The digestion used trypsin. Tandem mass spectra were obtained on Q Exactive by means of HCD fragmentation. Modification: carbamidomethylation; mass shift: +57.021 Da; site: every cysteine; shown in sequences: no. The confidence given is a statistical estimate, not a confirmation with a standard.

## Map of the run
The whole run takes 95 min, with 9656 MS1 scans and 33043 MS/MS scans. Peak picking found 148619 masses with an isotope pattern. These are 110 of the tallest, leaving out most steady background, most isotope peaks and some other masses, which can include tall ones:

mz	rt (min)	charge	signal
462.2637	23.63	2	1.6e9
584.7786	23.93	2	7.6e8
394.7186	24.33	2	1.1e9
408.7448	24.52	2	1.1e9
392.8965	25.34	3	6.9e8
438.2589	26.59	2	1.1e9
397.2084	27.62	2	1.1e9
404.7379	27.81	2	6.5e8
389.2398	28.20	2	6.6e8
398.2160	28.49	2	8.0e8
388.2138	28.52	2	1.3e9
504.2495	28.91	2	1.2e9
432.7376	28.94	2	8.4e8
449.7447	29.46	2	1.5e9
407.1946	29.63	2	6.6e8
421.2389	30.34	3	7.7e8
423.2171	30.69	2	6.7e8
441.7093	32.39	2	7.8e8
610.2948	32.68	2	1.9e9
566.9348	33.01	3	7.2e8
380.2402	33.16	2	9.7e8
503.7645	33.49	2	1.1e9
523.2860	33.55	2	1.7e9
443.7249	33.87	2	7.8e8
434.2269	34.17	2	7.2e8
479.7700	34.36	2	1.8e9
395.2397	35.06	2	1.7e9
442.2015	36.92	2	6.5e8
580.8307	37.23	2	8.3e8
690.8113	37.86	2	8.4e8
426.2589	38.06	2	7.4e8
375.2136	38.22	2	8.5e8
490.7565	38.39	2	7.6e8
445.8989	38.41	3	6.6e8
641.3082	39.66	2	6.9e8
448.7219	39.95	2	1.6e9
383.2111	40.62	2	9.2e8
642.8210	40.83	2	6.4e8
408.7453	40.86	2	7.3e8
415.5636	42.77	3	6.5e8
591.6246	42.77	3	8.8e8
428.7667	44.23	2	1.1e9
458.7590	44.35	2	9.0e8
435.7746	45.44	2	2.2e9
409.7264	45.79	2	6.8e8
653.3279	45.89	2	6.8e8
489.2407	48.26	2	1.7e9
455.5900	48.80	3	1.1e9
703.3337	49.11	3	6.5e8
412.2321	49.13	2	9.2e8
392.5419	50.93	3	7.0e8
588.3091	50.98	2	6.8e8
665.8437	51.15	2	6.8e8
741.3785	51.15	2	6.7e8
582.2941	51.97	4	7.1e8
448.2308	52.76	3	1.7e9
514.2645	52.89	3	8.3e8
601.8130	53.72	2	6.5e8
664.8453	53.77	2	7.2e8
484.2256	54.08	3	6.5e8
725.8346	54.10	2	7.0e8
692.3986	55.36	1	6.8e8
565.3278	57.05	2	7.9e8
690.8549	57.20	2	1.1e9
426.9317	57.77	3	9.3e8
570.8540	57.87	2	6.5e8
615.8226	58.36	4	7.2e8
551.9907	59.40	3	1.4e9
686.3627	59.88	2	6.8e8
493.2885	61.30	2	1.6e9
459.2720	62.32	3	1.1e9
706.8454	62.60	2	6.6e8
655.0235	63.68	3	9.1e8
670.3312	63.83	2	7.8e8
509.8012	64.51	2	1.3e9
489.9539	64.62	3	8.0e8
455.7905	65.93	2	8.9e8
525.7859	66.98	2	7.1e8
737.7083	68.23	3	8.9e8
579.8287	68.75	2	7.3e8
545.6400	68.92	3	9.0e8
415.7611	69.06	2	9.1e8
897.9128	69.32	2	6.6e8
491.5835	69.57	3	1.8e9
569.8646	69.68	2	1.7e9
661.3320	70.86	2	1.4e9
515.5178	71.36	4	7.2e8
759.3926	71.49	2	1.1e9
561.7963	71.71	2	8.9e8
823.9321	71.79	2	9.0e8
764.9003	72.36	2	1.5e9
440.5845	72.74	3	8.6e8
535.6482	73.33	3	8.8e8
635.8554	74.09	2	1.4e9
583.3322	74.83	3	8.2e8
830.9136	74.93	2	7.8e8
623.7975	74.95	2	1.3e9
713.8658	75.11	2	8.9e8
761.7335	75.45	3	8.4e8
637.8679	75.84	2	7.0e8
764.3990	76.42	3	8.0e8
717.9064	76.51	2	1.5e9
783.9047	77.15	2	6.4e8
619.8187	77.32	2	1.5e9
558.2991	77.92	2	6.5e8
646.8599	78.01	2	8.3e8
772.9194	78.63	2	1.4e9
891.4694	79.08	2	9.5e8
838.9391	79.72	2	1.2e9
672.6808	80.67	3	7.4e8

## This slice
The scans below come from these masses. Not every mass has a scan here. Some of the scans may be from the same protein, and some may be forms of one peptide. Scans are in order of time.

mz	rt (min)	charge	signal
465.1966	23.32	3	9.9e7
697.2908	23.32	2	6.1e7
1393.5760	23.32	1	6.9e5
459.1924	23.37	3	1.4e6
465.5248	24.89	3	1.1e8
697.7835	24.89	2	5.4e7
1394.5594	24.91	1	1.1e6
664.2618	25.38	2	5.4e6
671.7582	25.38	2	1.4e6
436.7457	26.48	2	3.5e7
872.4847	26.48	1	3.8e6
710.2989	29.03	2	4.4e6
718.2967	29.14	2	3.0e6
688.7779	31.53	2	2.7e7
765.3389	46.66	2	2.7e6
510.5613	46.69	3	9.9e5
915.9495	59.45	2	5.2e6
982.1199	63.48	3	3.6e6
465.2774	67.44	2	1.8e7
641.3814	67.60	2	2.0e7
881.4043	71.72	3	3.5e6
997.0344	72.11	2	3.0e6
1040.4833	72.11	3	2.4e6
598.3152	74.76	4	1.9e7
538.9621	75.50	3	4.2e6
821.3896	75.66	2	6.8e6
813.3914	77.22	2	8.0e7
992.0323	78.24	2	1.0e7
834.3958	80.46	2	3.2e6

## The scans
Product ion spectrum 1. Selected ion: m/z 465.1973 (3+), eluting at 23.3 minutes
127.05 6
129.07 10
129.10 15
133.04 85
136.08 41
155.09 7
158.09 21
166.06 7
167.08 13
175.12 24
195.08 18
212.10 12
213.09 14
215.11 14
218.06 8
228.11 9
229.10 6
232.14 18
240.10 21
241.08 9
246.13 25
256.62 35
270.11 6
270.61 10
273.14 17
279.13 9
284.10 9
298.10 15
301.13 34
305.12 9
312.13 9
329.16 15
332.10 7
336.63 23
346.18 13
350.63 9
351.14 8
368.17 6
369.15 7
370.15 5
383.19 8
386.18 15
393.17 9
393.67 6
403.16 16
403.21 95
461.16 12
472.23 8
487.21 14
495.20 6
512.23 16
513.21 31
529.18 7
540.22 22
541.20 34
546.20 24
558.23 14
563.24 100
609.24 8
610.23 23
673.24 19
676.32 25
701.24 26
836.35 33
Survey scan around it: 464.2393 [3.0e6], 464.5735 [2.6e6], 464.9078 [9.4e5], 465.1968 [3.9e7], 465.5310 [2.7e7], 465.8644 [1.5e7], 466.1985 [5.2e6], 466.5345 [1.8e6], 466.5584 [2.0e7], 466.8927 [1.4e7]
Best match: QEYHCICGNGR, confident
Ion assignments: y1 = 175.12, y2 = 232.14, y3 = 346.18, y4 = 403.21, y5 = 563.24, y6 = 676.32, y7 = 836.35, y8^2+ = 487.21, b4 = 558.23, y1-NH3 = 158.09, y2-NH3 = 215.11, y3-NH3 = 329.16, y4-NH3 = 386.18, b2-H2O = 240.10, b2-NH3 = 241.08, b3-H2O = 403.16, b4-H2O = 540.22, b4-NH3 = 541.20, b4-H2O^2+ = 270.61, b5-NH3 = 701.24, b5-H2O^2+ = 350.63, a3 = 393.17, internal CG = 218.06, internal HC-CO = 270.11, internal YH-CO = 273.14, internal HC = 298.10, internal YH = 301.13, internal CGN = 332.10, internal YHC = 461.16, immonium C(cam) = 133.04, immonium Y = 136.08

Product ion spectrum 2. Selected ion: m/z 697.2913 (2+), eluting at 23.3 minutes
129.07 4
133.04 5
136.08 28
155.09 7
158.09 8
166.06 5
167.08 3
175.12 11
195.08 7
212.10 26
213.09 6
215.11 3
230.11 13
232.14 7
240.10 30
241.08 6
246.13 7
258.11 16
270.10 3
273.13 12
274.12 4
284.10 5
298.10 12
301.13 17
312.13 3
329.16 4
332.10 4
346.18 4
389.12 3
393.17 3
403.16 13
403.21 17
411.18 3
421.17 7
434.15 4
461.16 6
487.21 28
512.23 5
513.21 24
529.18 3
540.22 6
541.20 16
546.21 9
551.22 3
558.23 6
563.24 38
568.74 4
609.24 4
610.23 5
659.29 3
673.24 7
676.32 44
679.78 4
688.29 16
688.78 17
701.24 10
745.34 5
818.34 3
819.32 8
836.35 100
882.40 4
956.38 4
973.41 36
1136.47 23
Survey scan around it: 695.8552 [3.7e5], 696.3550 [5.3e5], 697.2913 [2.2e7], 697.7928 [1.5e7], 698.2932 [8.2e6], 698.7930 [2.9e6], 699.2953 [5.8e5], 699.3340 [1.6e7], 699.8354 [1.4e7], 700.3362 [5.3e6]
The same neutral mass as scan 1, in a different charge state and at about the same time. The peaks in common include that scan's y1, y2, y3, y4, y5, y6, y7 and y8^2+.
Best match: QEYHCICGNGR, confident
Ion assignments: y1 = 175.12, y2 = 232.14, y3 = 346.18, y4 = 403.21, y5 = 563.24, y6 = 676.32, y7 = 836.35, y8 = 973.41, y8^2+ = 487.21, y9 = 1136.47, y9^2+ = 568.74, b2 = 258.11, b3 = 421.17, b4 = 558.23, b10^2+ = 610.23, y1-NH3 = 158.09, y2-NH3 = 215.11, y3-NH3 = 329.16, y5-NH3 = 546.21, y6-NH3 = 659.29, y7-NH3 = 819.32, y8-NH3 = 956.38, b2-H2O = 240.10, b2-NH3 = 241.08, b3-H2O = 403.16, b4-H2O = 540.22, b4-NH3 = 541.20, b5-NH3 = 701.24, a2 = 230.11, precursor-H2O^2+ = 688.29, precursor-NH3^2+ = 688.78, internal CI-CO = 246.13, internal HC-CO = 270.10, internal YH-CO = 273.13, internal CI = 274.12, internal HC = 298.10, internal YH = 301.13, internal CGN = 332.10, internal CGNG = 389.12, internal HCI = 411.18, internal CIC = 434.15, internal YHC = 461.16, immonium C(cam) = 133.04, immonium Y = 136.08

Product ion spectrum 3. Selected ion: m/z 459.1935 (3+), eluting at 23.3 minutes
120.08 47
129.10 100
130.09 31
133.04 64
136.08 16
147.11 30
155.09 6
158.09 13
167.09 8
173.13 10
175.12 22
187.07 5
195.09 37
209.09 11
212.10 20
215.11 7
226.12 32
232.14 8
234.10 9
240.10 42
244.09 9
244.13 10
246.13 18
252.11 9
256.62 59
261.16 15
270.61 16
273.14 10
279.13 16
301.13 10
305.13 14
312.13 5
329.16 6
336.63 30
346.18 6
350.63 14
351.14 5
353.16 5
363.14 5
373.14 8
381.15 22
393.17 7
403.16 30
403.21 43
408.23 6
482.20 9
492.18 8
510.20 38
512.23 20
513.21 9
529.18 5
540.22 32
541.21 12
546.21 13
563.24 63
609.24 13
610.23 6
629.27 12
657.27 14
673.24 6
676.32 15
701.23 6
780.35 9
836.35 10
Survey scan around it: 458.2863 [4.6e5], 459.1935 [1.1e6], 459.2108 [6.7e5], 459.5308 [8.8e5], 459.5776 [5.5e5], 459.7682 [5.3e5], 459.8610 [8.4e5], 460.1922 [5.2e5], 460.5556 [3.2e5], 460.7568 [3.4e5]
Relative to scan 2, this peptide measures about 18.01 Da lighter. Shared peaks include scan 2's y1, y2, y3, y4, y5, y6 and y7. Shifted by that mass: scan 2's b2 to 240.10, b3 to 403.16, b4 to 540.22.
Best match: QE[-18.0106]YHCICGNGR, probable
Ion assignments: y1 = 175.12, y2 = 232.14, y3 = 346.18, y4 = 403.21, y5 = 563.24, y6 = 676.32, y7 = 836.35, b2 = 240.10, b3 = 403.16, b4 = 540.22, b4^2+ = 270.61, b5^2+ = 350.63, y1-NH3 = 158.09, y2-NH3 = 215.11, y3-NH3 = 329.16, y5-NH3 = 546.21, a2 = 212.10, a4 = 512.23, immonium C(cam) = 133.04, immonium Y = 136.08

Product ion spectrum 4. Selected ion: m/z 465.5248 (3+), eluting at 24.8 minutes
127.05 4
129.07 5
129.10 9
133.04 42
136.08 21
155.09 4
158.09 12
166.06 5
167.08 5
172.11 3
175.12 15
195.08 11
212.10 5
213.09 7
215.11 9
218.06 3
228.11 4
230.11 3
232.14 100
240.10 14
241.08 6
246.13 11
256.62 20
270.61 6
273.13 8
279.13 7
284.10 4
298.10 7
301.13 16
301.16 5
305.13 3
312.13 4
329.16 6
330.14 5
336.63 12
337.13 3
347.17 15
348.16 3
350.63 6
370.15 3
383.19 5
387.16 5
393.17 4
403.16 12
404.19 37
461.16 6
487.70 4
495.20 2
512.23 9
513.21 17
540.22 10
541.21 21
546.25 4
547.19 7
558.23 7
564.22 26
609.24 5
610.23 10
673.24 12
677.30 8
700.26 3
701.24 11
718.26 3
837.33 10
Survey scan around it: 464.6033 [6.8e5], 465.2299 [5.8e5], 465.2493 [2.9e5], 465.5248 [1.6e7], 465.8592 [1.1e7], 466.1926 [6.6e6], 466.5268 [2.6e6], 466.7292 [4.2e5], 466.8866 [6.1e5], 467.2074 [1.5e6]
Against scan 1, the neutral mass is about 0.98 Da heavier. The peaks in common include that scan's b4, y1 and y2. Moved by the same mass: that scan's y3 to 347.17, y4 to 404.19, y5 to 564.22, y6 to 677.30, y7 to 837.33.
Best match: QEYHCICGN[+0.9840]GR, confident
Ion assignments: y1 = 175.12, y2 = 232.14, y3 = 347.17, y4 = 404.19, y5 = 564.22, y6 = 677.30, y7 = 837.33, y8^2+ = 487.70, b4 = 558.23, b5 = 718.26, y1-NH3 = 158.09, y2-NH3 = 215.11, y3-H2O = 329.16, y3-NH3 = 330.14, y4-NH3 = 387.16, y5-NH3 = 547.19, b2-H2O = 240.10, b2-NH3 = 241.08, b3-H2O = 403.16, b4-H2O = 540.22, b4-NH3 = 541.21, b4-H2O^2+ = 270.61, b5-H2O = 700.26, b5-NH3 = 701.24, b5-H2O^2+ = 350.63, a2 = 230.11, internal CG = 218.06, internal YH-CO = 273.13, internal HC = 298.10, internal YH = 301.13, internal YHC = 461.16, immonium C(cam) = 133.04, immonium Y = 136.08

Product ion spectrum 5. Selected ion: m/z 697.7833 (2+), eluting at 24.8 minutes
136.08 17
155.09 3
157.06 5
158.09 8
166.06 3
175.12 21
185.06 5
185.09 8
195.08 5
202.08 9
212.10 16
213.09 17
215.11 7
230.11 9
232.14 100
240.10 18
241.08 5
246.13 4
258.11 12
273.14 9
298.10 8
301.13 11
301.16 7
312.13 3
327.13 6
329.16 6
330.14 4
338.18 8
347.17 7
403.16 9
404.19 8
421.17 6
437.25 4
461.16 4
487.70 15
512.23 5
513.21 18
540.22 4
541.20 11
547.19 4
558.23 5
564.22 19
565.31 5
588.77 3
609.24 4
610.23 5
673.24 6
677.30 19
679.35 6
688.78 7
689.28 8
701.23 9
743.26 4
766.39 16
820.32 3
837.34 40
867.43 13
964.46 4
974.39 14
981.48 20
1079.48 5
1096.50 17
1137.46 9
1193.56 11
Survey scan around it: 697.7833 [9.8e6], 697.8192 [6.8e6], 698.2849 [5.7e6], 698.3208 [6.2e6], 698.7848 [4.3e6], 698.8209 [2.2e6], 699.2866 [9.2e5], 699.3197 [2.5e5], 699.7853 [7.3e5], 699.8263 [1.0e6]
Same neutral mass as scan 4, at another charge and at about the same time. Recurring here: that scan's y1, y2, y3, y4, y5, y6, y7 and y8^2+.
Best match: QEYHCICGN[+0.9840]GR, confident
Ion assignments: y1 = 175.12, y2 = 232.14, y3 = 347.17, y4 = 404.19, y5 = 564.22, y6 = 677.30, y7 = 837.34, y8 = 974.39, y8^2+ = 487.70, y9 = 1137.46, b2 = 258.11, b3 = 421.17, b4 = 558.23, y1-NH3 = 158.09, y2-NH3 = 215.11, y3-H2O = 329.16, y3-NH3 = 330.14, y5-NH3 = 547.19, y7-NH3 = 820.32, b2-H2O = 240.10, b2-NH3 = 241.08, b3-H2O = 403.16, b4-H2O = 540.22, b4-NH3 = 541.20, b5-NH3 = 701.23, a2 = 230.11, precursor-H2O^2+ = 688.78, precursor-NH3^2+ = 689.28, internal YH-CO = 273.14, internal HC = 298.10, internal YH = 301.13, internal YHC = 461.16, immonium Y = 136.08

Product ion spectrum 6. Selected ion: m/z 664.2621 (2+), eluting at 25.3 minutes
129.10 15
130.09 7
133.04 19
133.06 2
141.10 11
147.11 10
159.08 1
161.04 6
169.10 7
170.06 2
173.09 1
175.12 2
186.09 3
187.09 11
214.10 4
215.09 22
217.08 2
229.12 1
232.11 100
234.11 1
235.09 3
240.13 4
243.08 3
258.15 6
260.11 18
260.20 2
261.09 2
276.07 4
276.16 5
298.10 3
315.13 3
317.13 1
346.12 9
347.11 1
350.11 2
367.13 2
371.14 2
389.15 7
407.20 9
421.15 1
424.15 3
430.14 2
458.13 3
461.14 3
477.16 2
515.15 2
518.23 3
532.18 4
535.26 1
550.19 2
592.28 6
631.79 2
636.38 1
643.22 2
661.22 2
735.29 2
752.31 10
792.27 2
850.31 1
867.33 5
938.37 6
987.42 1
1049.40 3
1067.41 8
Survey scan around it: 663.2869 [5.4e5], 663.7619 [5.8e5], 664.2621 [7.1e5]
Best match: CVEADCGQMEK selected as M+1, confident
Ion assignments: y1 = 147.11, y2 = 276.16, y3 = 407.20, y4 = 535.26, y5 = 592.28, y6 = 752.31, y7 = 867.33, y8 = 938.37, y9 = 1067.41, b2 = 260.11, b3 = 389.15, b7 = 792.27, y1-H2O = 129.10, y1-NH3 = 130.09, y2-H2O = 258.15, y4-NH3 = 518.23, y6-NH3 = 735.29, y7-NH3 = 850.31, y9-H2O = 1049.40, b3-H2O = 371.14, a1 = 133.04, a2 = 232.11, internal GQ = 186.09, internal VE = 229.12, internal ME-H2O = 243.08, internal ME = 261.09, internal DC = 276.07, internal GQM = 317.13, internal CGQ = 346.12, internal DCGQ = 461.14, internal CGQM = 477.16

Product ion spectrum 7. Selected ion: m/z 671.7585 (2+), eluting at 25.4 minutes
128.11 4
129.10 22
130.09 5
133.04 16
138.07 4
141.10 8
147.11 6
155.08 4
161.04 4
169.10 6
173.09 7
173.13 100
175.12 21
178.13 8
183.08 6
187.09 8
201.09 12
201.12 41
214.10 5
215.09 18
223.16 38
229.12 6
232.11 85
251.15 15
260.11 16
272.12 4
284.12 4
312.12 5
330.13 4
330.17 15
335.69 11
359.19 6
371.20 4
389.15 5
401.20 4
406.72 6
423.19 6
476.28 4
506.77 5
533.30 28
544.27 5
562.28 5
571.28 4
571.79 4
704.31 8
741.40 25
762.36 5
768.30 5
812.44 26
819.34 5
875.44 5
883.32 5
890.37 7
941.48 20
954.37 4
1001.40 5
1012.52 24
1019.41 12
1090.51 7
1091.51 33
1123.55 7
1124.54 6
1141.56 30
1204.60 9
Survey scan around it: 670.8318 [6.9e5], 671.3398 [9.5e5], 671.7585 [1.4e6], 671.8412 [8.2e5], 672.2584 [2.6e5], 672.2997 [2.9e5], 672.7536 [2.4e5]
Best match: CVEADCGQM[+15.9949]EK, confident
Ion assignments: y1 = 147.11, y3 = 423.19, y6 = 768.30, y7 = 883.32, y8 = 954.37, b2 = 260.11, b3 = 389.15, y1-H2O = 129.10, y1-NH3 = 130.09, y3-CH4SO = 359.19, y5-CH4SO = 544.27, y6-CH4SO = 704.31, y8-CH4SO = 890.37, y9-CH4SO = 1019.41, a1 = 133.04, a2 = 232.11

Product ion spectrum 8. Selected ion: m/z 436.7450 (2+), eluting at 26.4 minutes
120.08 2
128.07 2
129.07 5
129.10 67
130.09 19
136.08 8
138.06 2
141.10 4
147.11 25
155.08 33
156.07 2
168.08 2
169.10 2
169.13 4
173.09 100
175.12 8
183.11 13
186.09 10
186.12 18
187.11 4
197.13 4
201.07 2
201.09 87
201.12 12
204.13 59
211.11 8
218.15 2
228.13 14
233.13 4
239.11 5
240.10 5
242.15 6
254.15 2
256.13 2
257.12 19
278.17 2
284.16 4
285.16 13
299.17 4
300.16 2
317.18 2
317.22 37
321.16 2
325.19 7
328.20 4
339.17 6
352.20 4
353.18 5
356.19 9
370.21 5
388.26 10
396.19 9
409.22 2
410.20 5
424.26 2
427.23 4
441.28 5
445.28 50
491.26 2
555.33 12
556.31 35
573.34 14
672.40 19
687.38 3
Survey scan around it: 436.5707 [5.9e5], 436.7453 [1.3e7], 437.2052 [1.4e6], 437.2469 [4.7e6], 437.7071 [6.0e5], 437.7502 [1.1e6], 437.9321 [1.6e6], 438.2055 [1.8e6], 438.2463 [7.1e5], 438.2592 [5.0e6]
Best match: AEVQGALGK, confident
Ion assignments: y1 = 147.11, y2 = 204.13, y3 = 317.22, y4 = 388.26, y5 = 445.28, y6 = 573.34, y7 = 672.40, b2 = 201.09, b3 = 300.16, y1-H2O = 129.10, y1-NH3 = 130.09, y2-H2O = 186.12, y2-NH3 = 187.11, y6-NH3 = 556.31, b4-H2O = 410.20, a2 = 173.09, internal GA = 129.07, internal QG = 186.09, internal VQ = 228.13, internal GAL = 242.15, internal QGA = 257.12, internal VQG = 285.16, internal GALG = 299.17, internal VQGA = 356.19, internal QGAL = 370.21

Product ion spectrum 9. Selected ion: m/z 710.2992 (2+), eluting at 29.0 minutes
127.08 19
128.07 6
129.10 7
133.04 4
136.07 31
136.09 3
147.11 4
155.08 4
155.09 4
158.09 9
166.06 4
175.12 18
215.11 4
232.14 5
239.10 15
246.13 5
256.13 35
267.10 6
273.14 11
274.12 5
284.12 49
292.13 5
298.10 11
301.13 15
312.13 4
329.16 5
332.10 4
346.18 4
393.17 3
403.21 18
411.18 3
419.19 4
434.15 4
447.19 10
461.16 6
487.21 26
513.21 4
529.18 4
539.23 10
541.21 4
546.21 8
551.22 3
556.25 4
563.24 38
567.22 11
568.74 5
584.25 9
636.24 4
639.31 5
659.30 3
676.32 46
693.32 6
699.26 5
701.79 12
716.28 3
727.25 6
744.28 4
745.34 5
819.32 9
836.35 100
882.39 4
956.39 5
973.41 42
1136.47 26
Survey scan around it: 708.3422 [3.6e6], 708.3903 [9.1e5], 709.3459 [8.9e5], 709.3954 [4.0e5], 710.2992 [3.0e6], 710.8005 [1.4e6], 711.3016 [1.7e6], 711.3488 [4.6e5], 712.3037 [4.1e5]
Relative to scan 1, this peptide measures about 26.01 Da heavier. Recurring here: that scan's y1, y2, y3, y4, y5, y6, y7 and y8^2+. Shifted by that mass: scan 1's b4 to 584.25.
Best match: [+26.0157]-QEYHCICGNGR, probable
Ion assignments: y1 = 175.12, y2 = 232.14, y3 = 346.18, y4 = 403.21, y5 = 563.24, y6 = 676.32, y7 = 836.35, y8 = 973.41, y8^2+ = 487.21, y9 = 1136.47, y9^2+ = 568.74, b1 = 155.08, b2 = 284.12, b3 = 447.19, b4 = 584.25, b5 = 744.28, y1-NH3 = 158.09, y2-NH3 = 215.11, y3-NH3 = 329.16, y5-NH3 = 546.21, y6-NH3 = 659.30, y7-NH3 = 819.32, y8-NH3 = 956.39, b2-NH3 = 267.10, b4-NH3 = 567.22, b5-NH3 = 727.25, a1 = 127.08, a2 = 256.13, a3 = 419.19, a4 = 556.25, a5 = 716.28, precursor-NH3^2+ = 701.79, internal YH-CO = 273.14, internal HC = 298.10, internal YH = 301.13, internal CGN = 332.10, internal HCI = 411.18, internal CIC = 434.15, internal YHC = 461.16, immonium Y = 136.07

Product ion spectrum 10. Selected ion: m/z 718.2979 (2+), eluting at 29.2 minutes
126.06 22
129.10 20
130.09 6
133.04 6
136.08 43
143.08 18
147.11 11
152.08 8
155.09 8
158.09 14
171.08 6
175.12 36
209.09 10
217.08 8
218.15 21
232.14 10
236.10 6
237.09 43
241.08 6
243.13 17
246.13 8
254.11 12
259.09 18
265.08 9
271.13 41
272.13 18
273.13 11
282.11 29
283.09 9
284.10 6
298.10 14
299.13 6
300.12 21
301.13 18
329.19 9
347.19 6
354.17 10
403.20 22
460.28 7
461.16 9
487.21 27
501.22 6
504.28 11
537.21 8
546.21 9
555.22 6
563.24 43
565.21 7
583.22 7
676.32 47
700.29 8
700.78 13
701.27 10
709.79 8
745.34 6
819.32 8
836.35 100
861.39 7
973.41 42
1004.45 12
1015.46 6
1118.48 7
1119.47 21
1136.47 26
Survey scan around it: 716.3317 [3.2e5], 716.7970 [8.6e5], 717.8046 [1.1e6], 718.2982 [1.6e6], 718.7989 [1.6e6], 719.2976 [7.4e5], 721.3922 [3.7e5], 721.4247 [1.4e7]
Relative to scan 1, the neutral mass is about 42.01 Da heavier. The peaks in common include that scan's y1, y2, y4, y5, y6, y7 and y8^2+.
Best match: [+42.0106]-QEYHCICGNGR, likely
Ion assignments: y1 = 175.12, y2 = 232.14, y4 = 403.20, y5 = 563.24, y6 = 676.32, y7 = 836.35, y8 = 973.41, y8^2+ = 487.21, y9 = 1136.47, b1 = 171.08, b2 = 300.12, y1-NH3 = 158.09, y5-NH3 = 546.21, y7-NH3 = 819.32, b2-H2O = 282.11, b4-NH3 = 583.22, a1 = 143.08, a2 = 272.13, internal YH-CO = 273.13, internal HC = 298.10, internal YH = 301.13, internal YHC = 461.16, immonium C(cam) = 133.04, immonium Y = 136.08

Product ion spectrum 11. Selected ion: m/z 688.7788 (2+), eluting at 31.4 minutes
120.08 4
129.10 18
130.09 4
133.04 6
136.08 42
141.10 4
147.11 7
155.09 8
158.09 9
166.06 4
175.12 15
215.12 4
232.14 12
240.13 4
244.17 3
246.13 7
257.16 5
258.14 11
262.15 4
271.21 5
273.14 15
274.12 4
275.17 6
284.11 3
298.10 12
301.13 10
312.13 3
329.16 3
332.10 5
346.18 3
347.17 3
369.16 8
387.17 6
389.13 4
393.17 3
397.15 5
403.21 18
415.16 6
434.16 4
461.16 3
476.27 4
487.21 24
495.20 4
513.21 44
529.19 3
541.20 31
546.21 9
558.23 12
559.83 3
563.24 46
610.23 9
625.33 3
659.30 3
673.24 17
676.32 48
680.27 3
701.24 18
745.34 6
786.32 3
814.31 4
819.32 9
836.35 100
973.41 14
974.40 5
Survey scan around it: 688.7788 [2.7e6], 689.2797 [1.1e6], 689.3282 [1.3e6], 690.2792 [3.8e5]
Against scan 2, the neutral mass is about 17.02 Da lighter. The peaks in common include that scan's y2, y3, y4, y5, y6, y7, y8 and y8^2+. Shifted by that mass: that scan's b4 to 541.20.
Best match: [-17.0265]-QEYHCICGNGR, confident
Ion assignments: y1 = 175.12, y2 = 232.14, y3 = 346.18, y4 = 403.21, y5 = 563.24, y6 = 676.32, y7 = 836.35, y8 = 973.41, y8^2+ = 487.21, b4 = 541.20, b5 = 701.24, b6 = 814.31, y1-NH3 = 158.09, y2-NH3 = 215.12, y3-NH3 = 329.16, y5-NH3 = 546.21, y6-NH3 = 659.30, y7-NH3 = 819.32, a4 = 513.21, a5 = 673.24, a6 = 786.32, precursor-NH3^2+ = 680.27, internal CI-CO = 246.13, internal YH-CO = 273.14, internal CI = 274.12, internal HC = 298.10, internal YH = 301.13, internal CGN = 332.10, internal CGNG = 389.13, internal CIC = 434.16, internal YHC = 461.16, immonium C(cam) = 133.04, immonium Y = 136.08

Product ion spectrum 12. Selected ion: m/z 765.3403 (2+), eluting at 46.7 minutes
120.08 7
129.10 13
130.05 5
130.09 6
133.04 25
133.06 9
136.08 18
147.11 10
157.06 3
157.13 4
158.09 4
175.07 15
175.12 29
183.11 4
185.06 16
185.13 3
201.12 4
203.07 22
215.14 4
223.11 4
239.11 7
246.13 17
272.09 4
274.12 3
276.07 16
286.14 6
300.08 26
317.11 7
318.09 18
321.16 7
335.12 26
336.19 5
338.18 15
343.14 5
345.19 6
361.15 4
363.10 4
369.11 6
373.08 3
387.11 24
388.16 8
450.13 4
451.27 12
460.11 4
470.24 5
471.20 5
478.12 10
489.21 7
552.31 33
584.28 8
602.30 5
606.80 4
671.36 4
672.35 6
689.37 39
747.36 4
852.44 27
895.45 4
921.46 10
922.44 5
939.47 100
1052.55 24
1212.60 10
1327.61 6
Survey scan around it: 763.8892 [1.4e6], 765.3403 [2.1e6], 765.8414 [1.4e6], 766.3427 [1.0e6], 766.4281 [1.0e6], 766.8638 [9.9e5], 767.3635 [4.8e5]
Best match: DSDCISYHTIYR, confident
Ion assignments: y1 = 175.12, y2 = 338.18, y3 = 451.27, y4 = 552.31, y5 = 689.37, y6 = 852.44, y7 = 939.47, y7^2+ = 470.24, y8 = 1052.55, y9 = 1212.60, y9^2+ = 606.80, y10 = 1327.61, b2 = 203.07, b3 = 318.09, b4 = 478.12, y1-NH3 = 158.09, y2-NH3 = 321.16, y5-H2O = 671.36, y5-NH3 = 672.35, y7-H2O = 921.46, y7-NH3 = 922.44, b2-H2O = 185.06, b3-H2O = 300.08, b4-H2O = 460.11, a2 = 175.07, a4 = 450.13, internal IS-H2O = 183.11, internal IS = 201.12, internal TI = 215.14, internal HT = 239.11, internal CI-CO = 246.13, internal CI = 274.12, internal DC = 276.07, internal CIS-H2O = 343.14, internal CIS = 361.15, internal SDC = 363.10, internal SYH = 388.16, internal SYHT = 489.21, immonium C(cam) = 133.04, immonium Y = 136.08

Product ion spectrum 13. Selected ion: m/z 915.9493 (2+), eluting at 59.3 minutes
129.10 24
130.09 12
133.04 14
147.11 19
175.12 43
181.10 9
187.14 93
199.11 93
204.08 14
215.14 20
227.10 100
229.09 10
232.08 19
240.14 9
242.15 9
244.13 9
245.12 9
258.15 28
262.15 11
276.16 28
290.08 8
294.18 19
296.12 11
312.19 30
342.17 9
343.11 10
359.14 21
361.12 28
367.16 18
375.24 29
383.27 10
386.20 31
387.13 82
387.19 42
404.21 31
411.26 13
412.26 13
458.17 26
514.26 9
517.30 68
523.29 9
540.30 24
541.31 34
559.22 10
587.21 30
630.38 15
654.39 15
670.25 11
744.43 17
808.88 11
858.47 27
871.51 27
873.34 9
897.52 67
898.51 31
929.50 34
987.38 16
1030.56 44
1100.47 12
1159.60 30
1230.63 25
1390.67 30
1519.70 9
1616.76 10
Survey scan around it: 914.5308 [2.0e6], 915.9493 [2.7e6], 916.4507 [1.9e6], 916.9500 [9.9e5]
Best match: TLPECAETANNILQEK, confident
Ion assignments: y1 = 147.11, y2 = 276.16, y3 = 404.21, y4 = 517.30, y5 = 630.38, y6 = 744.43, y7 = 858.47, y8 = 929.50, y9 = 1030.56, y10 = 1159.60, y11 = 1230.63, y12 = 1390.67, y13 = 1519.70, y14 = 1616.76, y14^2+ = 808.88, b2 = 215.14, b3 = 312.19, y1-H2O = 129.10, y1-NH3 = 130.09, y2-H2O = 258.15, y3-H2O = 386.20, y3-NH3 = 387.19, b3-H2O = 294.18, a2 = 187.14, internal PE-CO = 199.11, internal CA-CO = 204.08, internal PE = 227.10, internal NN = 229.09, internal CA = 232.08, internal LQ = 242.15, internal EC = 290.08, internal ECA-H2O = 343.11, internal ECA = 361.12, internal PEC = 387.13, internal PECA = 458.17, internal PECAE = 587.21, immonium C(cam) = 133.04

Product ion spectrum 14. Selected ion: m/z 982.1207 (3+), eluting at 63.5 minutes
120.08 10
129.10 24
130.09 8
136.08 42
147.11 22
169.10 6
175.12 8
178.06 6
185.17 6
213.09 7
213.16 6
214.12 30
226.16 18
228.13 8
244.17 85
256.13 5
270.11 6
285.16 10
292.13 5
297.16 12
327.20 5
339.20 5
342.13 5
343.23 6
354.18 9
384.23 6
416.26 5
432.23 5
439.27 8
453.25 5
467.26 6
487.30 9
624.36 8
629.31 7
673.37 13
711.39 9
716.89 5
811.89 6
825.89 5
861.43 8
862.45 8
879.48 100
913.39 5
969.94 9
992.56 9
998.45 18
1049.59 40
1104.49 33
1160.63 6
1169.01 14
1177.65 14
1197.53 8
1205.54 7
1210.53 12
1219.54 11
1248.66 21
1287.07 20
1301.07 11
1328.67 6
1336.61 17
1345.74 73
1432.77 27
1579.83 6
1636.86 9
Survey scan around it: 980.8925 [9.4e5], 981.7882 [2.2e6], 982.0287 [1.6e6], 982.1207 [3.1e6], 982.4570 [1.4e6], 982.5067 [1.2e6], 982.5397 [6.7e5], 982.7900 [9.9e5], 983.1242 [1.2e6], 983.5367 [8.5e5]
Best match: CCSESLVDRRPCFSALGPDETYVPK selected as M+1, probable
Ion assignments: y1 = 147.11, y2 = 244.17, y3 = 343.23, b15^2+ = 913.39, b16^2+ = 969.94, b17^2+ = 998.45, b19^2+ = 1104.49, b20^2+ = 1169.01, b21^2+ = 1219.54, b22^2+ = 1301.07, y1-H2O = 129.10, y1-NH3 = 130.09, y2-H2O = 226.16, b21-H2O^2+ = 1210.53, internal GPD = 270.11, internal ALGP = 339.20, internal PDE = 342.13, immonium F = 120.08, immonium Y = 136.08

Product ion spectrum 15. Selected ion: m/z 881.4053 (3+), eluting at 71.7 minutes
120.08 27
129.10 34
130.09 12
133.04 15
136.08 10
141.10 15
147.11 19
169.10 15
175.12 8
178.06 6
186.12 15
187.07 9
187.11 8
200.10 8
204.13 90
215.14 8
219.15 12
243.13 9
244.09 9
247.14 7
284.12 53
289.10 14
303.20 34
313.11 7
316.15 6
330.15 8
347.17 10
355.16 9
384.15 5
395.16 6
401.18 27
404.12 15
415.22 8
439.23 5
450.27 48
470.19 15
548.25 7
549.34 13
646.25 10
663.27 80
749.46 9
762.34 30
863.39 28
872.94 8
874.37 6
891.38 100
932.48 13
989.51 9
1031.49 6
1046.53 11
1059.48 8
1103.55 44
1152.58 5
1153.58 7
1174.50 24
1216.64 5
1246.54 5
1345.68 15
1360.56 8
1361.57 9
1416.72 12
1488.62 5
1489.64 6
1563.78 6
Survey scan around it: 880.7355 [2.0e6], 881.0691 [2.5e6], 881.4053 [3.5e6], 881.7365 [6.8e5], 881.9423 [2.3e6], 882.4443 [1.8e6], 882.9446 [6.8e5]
Best match: REDFDVEPADADGACQDSLVFVGK selected as M+2, confident
Ion assignments: y1 = 147.11, y2 = 204.13, y3 = 303.20, y4 = 450.27, y5 = 549.34, y7 = 749.46, y10 = 1152.58, b3 = 401.18, b4 = 548.25, b5 = 663.27, b6 = 762.34, b7 = 891.38, b9 = 1059.48, b10 = 1174.50, b12 = 1360.56, b14 = 1488.62, y1-H2O = 129.10, y1-NH3 = 130.09, y2-H2O = 186.12, y2-NH3 = 187.11, b3-NH3 = 384.15, b5-NH3 = 646.25, b7-NH3 = 874.37, a7 = 863.39, a9 = 1031.49, internal PA-CO = 141.10, internal PA = 169.10, internal AD = 187.07, internal VF-CO = 219.15, internal QD = 244.09, internal VF = 247.14, internal PAD = 284.12, internal CQ = 289.10, internal DSL = 316.15, internal PADA = 355.16, internal CQD = 404.12, internal PADAD = 470.19, immonium F = 120.08, immonium C(cam) = 133.04, y10 isotope = 1153.58, b12 isotope = 1361.57, b14 isotope = 1489.64

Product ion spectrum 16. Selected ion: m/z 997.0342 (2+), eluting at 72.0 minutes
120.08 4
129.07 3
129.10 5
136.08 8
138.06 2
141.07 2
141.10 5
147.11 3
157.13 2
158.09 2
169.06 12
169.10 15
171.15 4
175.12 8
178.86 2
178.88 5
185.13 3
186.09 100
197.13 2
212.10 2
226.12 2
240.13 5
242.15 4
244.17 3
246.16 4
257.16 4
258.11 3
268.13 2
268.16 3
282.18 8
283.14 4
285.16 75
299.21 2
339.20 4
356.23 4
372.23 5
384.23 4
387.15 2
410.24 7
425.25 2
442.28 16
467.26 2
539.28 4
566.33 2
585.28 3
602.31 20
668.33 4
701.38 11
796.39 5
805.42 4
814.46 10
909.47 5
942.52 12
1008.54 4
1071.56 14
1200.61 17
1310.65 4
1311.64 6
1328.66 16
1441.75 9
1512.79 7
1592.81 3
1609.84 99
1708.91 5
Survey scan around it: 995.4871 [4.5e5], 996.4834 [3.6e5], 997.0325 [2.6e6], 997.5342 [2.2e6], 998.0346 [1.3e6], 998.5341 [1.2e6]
Best match: GQVVPALQEEQLVCPVAR, confident
Ion assignments: y1 = 175.12, y2 = 246.16, y4 = 442.28, y5 = 602.31, y6 = 701.38, y7 = 814.46, y8 = 942.52, y9 = 1071.56, y10 = 1200.61, y11 = 1328.66, y12 = 1441.75, y13 = 1512.79, y14 = 1609.84, y14^2+ = 805.42, y15 = 1708.91, b2 = 186.09, b3 = 285.16, b4 = 384.23, y4-NH3 = 425.25, y5-NH3 = 585.28, y11-H2O = 1310.65, y11-NH3 = 1311.64, y14-NH3 = 1592.81, b2-NH3 = 169.06, b3-NH3 = 268.13, a2 = 158.09, a3 = 257.16, a4 = 356.23, internal PA-CO = 141.10, internal AL-CO = 157.13, internal PA = 169.10, internal AL = 185.13, internal VP = 197.13, internal LQ = 242.15, internal QE = 258.11, internal VPA = 268.16, internal PAL = 282.18, internal QEE = 387.15, internal PALQ = 410.24, internal PALQE = 539.28, internal PALQEE = 668.33

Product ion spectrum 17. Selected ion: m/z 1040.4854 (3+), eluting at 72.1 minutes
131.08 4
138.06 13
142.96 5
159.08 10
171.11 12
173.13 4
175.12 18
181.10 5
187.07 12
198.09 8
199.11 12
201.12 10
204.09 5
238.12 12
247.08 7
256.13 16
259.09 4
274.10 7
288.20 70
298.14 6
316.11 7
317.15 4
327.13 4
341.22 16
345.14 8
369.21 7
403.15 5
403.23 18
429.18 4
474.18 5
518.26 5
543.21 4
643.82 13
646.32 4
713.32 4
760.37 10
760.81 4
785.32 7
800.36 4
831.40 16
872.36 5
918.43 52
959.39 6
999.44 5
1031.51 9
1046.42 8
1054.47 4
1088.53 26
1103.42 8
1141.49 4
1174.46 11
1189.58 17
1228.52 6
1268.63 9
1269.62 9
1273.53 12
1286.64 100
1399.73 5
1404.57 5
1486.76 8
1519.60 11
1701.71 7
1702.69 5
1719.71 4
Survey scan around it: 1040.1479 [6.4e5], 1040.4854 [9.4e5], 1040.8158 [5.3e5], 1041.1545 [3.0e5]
Best match: ASGEESSSGSSHAVMDISLPTGISANQDDLR selected as M+1, confident
Ion assignments: y1 = 175.12, y2 = 288.20, y3 = 403.23, y4 = 518.26, y5 = 646.32, y6 = 760.37, y7 = 831.40, y8 = 918.43, y9 = 1031.51, y10 = 1088.53, y11 = 1189.58, y12 = 1286.64, y12^2+ = 643.82, y13 = 1399.73, y14 = 1486.76, b2 = 159.08, b4 = 345.14, b5 = 474.18, b12 = 1103.42, b13 = 1174.46, b14 = 1273.53, b15 = 1404.57, b16 = 1519.60, b18 = 1719.71, y12-H2O = 1268.63, y12-NH3 = 1269.62, b3-H2O = 198.09, b4-H2O = 327.13, b6-H2O = 543.21, b18-H2O = 1701.71, a2 = 131.08, a4 = 317.15, internal AV = 171.11, internal IS-CO = 173.13, internal PT-H2O = 181.10, internal GE = 187.07, internal PT = 199.11, internal IS = 201.12, internal PTG-H2O = 238.12, internal MD = 247.08, internal PTG = 256.13, internal EE = 259.09, internal SGE = 274.10, internal GEE = 316.11, internal LPTG = 369.21, internal SGEE = 403.15

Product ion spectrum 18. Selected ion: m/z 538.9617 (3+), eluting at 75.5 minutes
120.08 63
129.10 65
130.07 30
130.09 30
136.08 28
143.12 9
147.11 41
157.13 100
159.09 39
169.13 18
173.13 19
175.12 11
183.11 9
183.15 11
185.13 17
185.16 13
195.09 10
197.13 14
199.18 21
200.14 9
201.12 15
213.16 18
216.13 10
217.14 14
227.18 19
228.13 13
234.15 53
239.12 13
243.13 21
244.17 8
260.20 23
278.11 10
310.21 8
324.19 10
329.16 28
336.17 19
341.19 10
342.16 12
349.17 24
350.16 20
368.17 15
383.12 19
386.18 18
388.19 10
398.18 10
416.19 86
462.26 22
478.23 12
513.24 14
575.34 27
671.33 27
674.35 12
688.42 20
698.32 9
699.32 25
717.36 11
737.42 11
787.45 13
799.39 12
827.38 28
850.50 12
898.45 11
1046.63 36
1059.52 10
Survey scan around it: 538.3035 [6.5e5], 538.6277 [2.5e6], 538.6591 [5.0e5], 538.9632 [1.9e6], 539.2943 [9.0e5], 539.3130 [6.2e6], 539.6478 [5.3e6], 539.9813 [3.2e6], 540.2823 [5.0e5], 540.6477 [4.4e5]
Best match: RGDSPWQVILLDSK selected as M+1, confident
Ion assignments: y1 = 147.11, y2 = 234.15, y3 = 349.17, y4 = 462.26, y5 = 575.34, y6 = 688.42, b3 = 329.16, b4 = 416.19, b5 = 513.24, b6 = 699.32, b6^2+ = 350.16, b7 = 827.38, y1-H2O = 129.10, y1-NH3 = 130.09, y2-H2O = 216.13, b4-H2O = 398.18, a4 = 388.19, a6 = 671.33, a7 = 799.39, immonium W = 159.09

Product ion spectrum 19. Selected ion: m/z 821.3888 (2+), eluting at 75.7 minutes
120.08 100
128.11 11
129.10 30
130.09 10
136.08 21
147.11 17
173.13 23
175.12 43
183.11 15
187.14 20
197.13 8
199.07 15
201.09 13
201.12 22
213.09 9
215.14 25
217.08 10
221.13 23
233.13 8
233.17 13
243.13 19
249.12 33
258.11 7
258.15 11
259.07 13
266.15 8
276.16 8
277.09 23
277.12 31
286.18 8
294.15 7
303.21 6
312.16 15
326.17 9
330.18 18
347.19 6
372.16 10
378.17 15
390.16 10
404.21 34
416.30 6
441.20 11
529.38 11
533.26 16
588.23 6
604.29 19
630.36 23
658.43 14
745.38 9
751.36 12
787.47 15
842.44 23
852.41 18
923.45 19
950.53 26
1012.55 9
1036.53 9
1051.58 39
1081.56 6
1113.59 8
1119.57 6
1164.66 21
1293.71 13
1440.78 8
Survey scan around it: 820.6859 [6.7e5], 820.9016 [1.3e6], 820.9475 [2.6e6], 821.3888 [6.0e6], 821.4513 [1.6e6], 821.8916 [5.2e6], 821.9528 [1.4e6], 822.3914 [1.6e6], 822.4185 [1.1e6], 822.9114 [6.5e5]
Best match: ESLEM[+15.9949]LATFAEGAEK, confident
Ion assignments: y1 = 147.11, y2 = 276.16, y3 = 347.19, y4 = 404.21, y5 = 533.26, y6 = 604.29, y7 = 751.36, y8 = 852.41, y9 = 923.45, y10 = 1036.53, b2 = 217.08, y1-H2O = 129.10, y1-NH3 = 130.09, y2-H2O = 258.15, y11-CH4SO = 1119.57, b2-H2O = 199.07, b3-H2O = 312.16, b4-H2O = 441.20, b5-H2O = 588.23, internal AEG = 258.11, internal LAT = 286.18, immonium F = 120.08
Further peaks fit a co-eluting peptide: VTFELTYEELLKR [z=2] - y1 = 175.12, b2 = 201.12, y2 = 303.21, y3 = 416.30, y4 = 529.38, y5 = 658.43, y6 = 787.47, y7 = 950.53, y8 = 1051.58, y9 = 1164.66, y10 = 1293.71, y11 = 1440.78

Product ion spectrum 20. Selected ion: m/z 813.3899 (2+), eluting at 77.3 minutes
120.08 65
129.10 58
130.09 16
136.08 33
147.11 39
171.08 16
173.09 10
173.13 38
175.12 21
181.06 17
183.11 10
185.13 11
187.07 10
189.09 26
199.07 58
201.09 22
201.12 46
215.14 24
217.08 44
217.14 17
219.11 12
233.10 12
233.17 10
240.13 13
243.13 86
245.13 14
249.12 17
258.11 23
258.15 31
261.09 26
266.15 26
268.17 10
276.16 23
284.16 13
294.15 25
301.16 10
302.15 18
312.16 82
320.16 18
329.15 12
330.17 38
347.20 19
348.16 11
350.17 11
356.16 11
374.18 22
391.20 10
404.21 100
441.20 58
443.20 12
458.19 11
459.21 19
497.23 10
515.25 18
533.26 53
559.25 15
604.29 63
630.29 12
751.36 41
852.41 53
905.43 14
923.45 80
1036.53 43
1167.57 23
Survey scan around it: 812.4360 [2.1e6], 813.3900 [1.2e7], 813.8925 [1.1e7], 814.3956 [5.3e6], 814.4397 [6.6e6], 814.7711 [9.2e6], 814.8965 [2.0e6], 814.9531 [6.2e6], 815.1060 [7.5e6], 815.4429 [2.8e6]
Against scan 19, the neutral mass is about 16.00 Da lighter. Shared peaks include that scan's y3, y4, y5, y6, y7, y8, y9 and y10.
Best match: ESLEMLATFAEGAEK, confident
Ion assignments: y1 = 147.11, y2 = 276.16, y3 = 347.20, y4 = 404.21, y5 = 533.26, y6 = 604.29, y7 = 751.36, y8 = 852.41, y9 = 923.45, y10 = 1036.53, y11 = 1167.57, b2 = 217.08, b3 = 330.17, b4 = 459.21, y1-H2O = 129.10, y1-NH3 = 130.09, y2-H2O = 258.15, y5-H2O = 515.25, y9-H2O = 905.43, b2-H2O = 199.07, b3-H2O = 312.16, b4-H2O = 441.20, a2 = 189.09, internal AT = 173.09, internal SL-CO = 173.13, internal SL-H2O = 183.11, internal LA = 185.13, internal EG = 187.07, internal AE = 201.09, internal SL = 201.12, internal LE-CO = 215.14, internal ML-CO = 217.14, internal FA = 219.11, internal EM-CO = 233.10, internal LE = 243.13, internal ML = 245.13, internal TF = 249.12, internal AEG = 258.11, internal EM = 261.09, internal ATF-H2O = 302.15, internal ATF = 320.16, internal FAE = 348.16, internal LEM-H2O = 356.16, internal LEM = 374.18, internal ATFA = 391.20, immonium F = 120.08

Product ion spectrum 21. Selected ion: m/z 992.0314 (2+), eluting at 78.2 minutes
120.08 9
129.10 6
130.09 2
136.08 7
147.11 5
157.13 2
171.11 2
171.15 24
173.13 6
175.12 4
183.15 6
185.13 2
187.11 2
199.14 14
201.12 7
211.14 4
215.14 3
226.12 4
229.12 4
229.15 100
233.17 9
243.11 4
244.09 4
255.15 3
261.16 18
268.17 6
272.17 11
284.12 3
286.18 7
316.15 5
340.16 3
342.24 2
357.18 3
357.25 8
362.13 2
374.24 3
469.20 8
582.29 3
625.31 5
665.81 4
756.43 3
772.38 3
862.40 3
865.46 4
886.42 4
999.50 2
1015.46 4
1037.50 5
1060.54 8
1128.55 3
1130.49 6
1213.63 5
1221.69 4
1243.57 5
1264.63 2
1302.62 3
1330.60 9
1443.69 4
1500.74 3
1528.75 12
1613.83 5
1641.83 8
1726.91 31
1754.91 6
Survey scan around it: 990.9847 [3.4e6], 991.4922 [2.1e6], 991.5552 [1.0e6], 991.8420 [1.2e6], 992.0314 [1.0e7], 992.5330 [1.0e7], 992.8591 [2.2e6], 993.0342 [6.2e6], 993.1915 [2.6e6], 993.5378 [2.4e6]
Best match: VVSLDENFRPQNELIPL, probable
Ion assignments: y2 = 229.15, y3 = 342.24, b2 = 199.14, b3 = 286.18, b9 = 1060.54, b13 = 1528.75, b14 = 1641.83, b15 = 1754.91, y2-H2O = 211.14, b3-H2O = 268.17, a2 = 171.15, a13 = 1500.74, a14 = 1613.83, a15 = 1726.91, internal SL-CO = 173.13, internal VS = 187.11, internal SL = 201.12, internal PQ = 226.12, internal LD = 229.12, internal QN = 243.11, internal EN = 244.09, internal SLD = 316.15, internal PQN = 340.16, internal NEL = 357.18, internal PQNE = 469.20, internal PQNEL = 582.29, immonium F = 120.08

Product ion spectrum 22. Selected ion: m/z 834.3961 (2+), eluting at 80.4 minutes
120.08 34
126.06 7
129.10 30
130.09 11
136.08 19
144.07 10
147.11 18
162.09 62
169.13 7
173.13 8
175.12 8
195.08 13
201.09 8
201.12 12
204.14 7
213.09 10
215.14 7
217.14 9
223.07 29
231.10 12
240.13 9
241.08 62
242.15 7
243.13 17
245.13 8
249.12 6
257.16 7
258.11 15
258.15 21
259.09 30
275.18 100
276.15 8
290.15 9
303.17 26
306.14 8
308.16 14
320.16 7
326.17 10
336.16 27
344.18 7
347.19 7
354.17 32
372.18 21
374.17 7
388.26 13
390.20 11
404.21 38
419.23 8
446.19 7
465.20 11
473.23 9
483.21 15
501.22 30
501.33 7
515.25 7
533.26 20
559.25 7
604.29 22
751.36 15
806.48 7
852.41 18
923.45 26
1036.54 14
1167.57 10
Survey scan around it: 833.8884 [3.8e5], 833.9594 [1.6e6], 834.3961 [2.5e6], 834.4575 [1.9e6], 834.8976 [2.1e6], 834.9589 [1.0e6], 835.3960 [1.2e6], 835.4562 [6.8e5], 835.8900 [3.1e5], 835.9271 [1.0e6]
Against scan 20, the neutral mass is about 42.01 Da heavier. Recurring here: that scan's y4, y5, y6, y7, y8, y9, y10 and y11. Shifted by that mass: scan 20's b2 to 259.09, b3 to 372.18, b4 to 501.22.
Best match: [+42.0106]-ESLEMLATFAEGAEK, probable
Ion assignments: y1 = 147.11, y2 = 276.15, y3 = 347.19, y4 = 404.21, y5 = 533.26, y6 = 604.29, y7 = 751.36, y8 = 852.41, y9 = 923.45, y10 = 1036.54, y11 = 1167.57, b2 = 259.09, b3 = 372.18, b4 = 501.22, y1-H2O = 129.10, y1-NH3 = 130.09, y2-H2O = 258.15, y5-H2O = 515.25, b2-H2O = 241.08, b3-H2O = 354.17, b4-H2O = 483.21, a1 = 144.07, a2 = 231.10, a3 = 344.18, internal SL-CO = 173.13, internal AE = 201.09, internal SL = 201.12, internal LE-CO = 215.14, internal ML-CO = 217.14, internal LE = 243.13, internal ML = 245.13, internal TF = 249.12, internal AEG = 258.11, internal ATF = 320.16, internal LEM = 374.17, immonium F = 120.08

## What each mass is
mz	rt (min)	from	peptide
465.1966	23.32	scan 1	QEYHCICGNGR
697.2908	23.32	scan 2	QEYHCICGNGR
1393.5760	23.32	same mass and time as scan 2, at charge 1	QEYHCICGNGR
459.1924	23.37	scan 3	QE[-18.0106]YHCICGNGR
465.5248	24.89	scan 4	QEYHCICGN[+0.9840]GR
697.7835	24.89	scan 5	QEYHCICGN[+0.9840]GR
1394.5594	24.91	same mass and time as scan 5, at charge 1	QEYHCICGN[+0.9840]GR
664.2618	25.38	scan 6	CVEADCGQMEK selected as M+1
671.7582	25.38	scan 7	CVEADCGQM[+15.9949]EK
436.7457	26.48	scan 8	AEVQGALGK
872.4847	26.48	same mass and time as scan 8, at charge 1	AEVQGALGK
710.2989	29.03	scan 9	[+26.0157]-QEYHCICGNGR
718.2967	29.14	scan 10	[+42.0106]-QEYHCICGNGR (uncertain)
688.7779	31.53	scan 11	[-17.0265]-QEYHCICGNGR
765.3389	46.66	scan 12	DSDCISYHTIYR
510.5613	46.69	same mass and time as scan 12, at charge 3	DSDCISYHTIYR
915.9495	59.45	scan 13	TLPECAETANNILQEK
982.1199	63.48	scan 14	CCSESLVDRRPCFSALGPDETYVPK selected as M+1
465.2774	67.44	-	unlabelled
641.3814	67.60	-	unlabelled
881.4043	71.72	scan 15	REDFDVEPADADGACQDSLVFVGK selected as M+2
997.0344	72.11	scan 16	GQVVPALQEEQLVCPVAR
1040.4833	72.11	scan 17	ASGEESSSGSSHAVMDISLPTGISANQDDLR selected as M+1
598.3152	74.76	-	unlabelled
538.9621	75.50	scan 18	RGDSPWQVILLDSK selected as M+1
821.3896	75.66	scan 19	ESLEM[+15.9949]LATFAEGAEK
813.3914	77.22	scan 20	ESLEMLATFAEGAEK
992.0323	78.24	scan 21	VVSLDENFRPQNELIPL
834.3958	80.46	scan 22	[+42.0106]-ESLEMLATFAEGAEK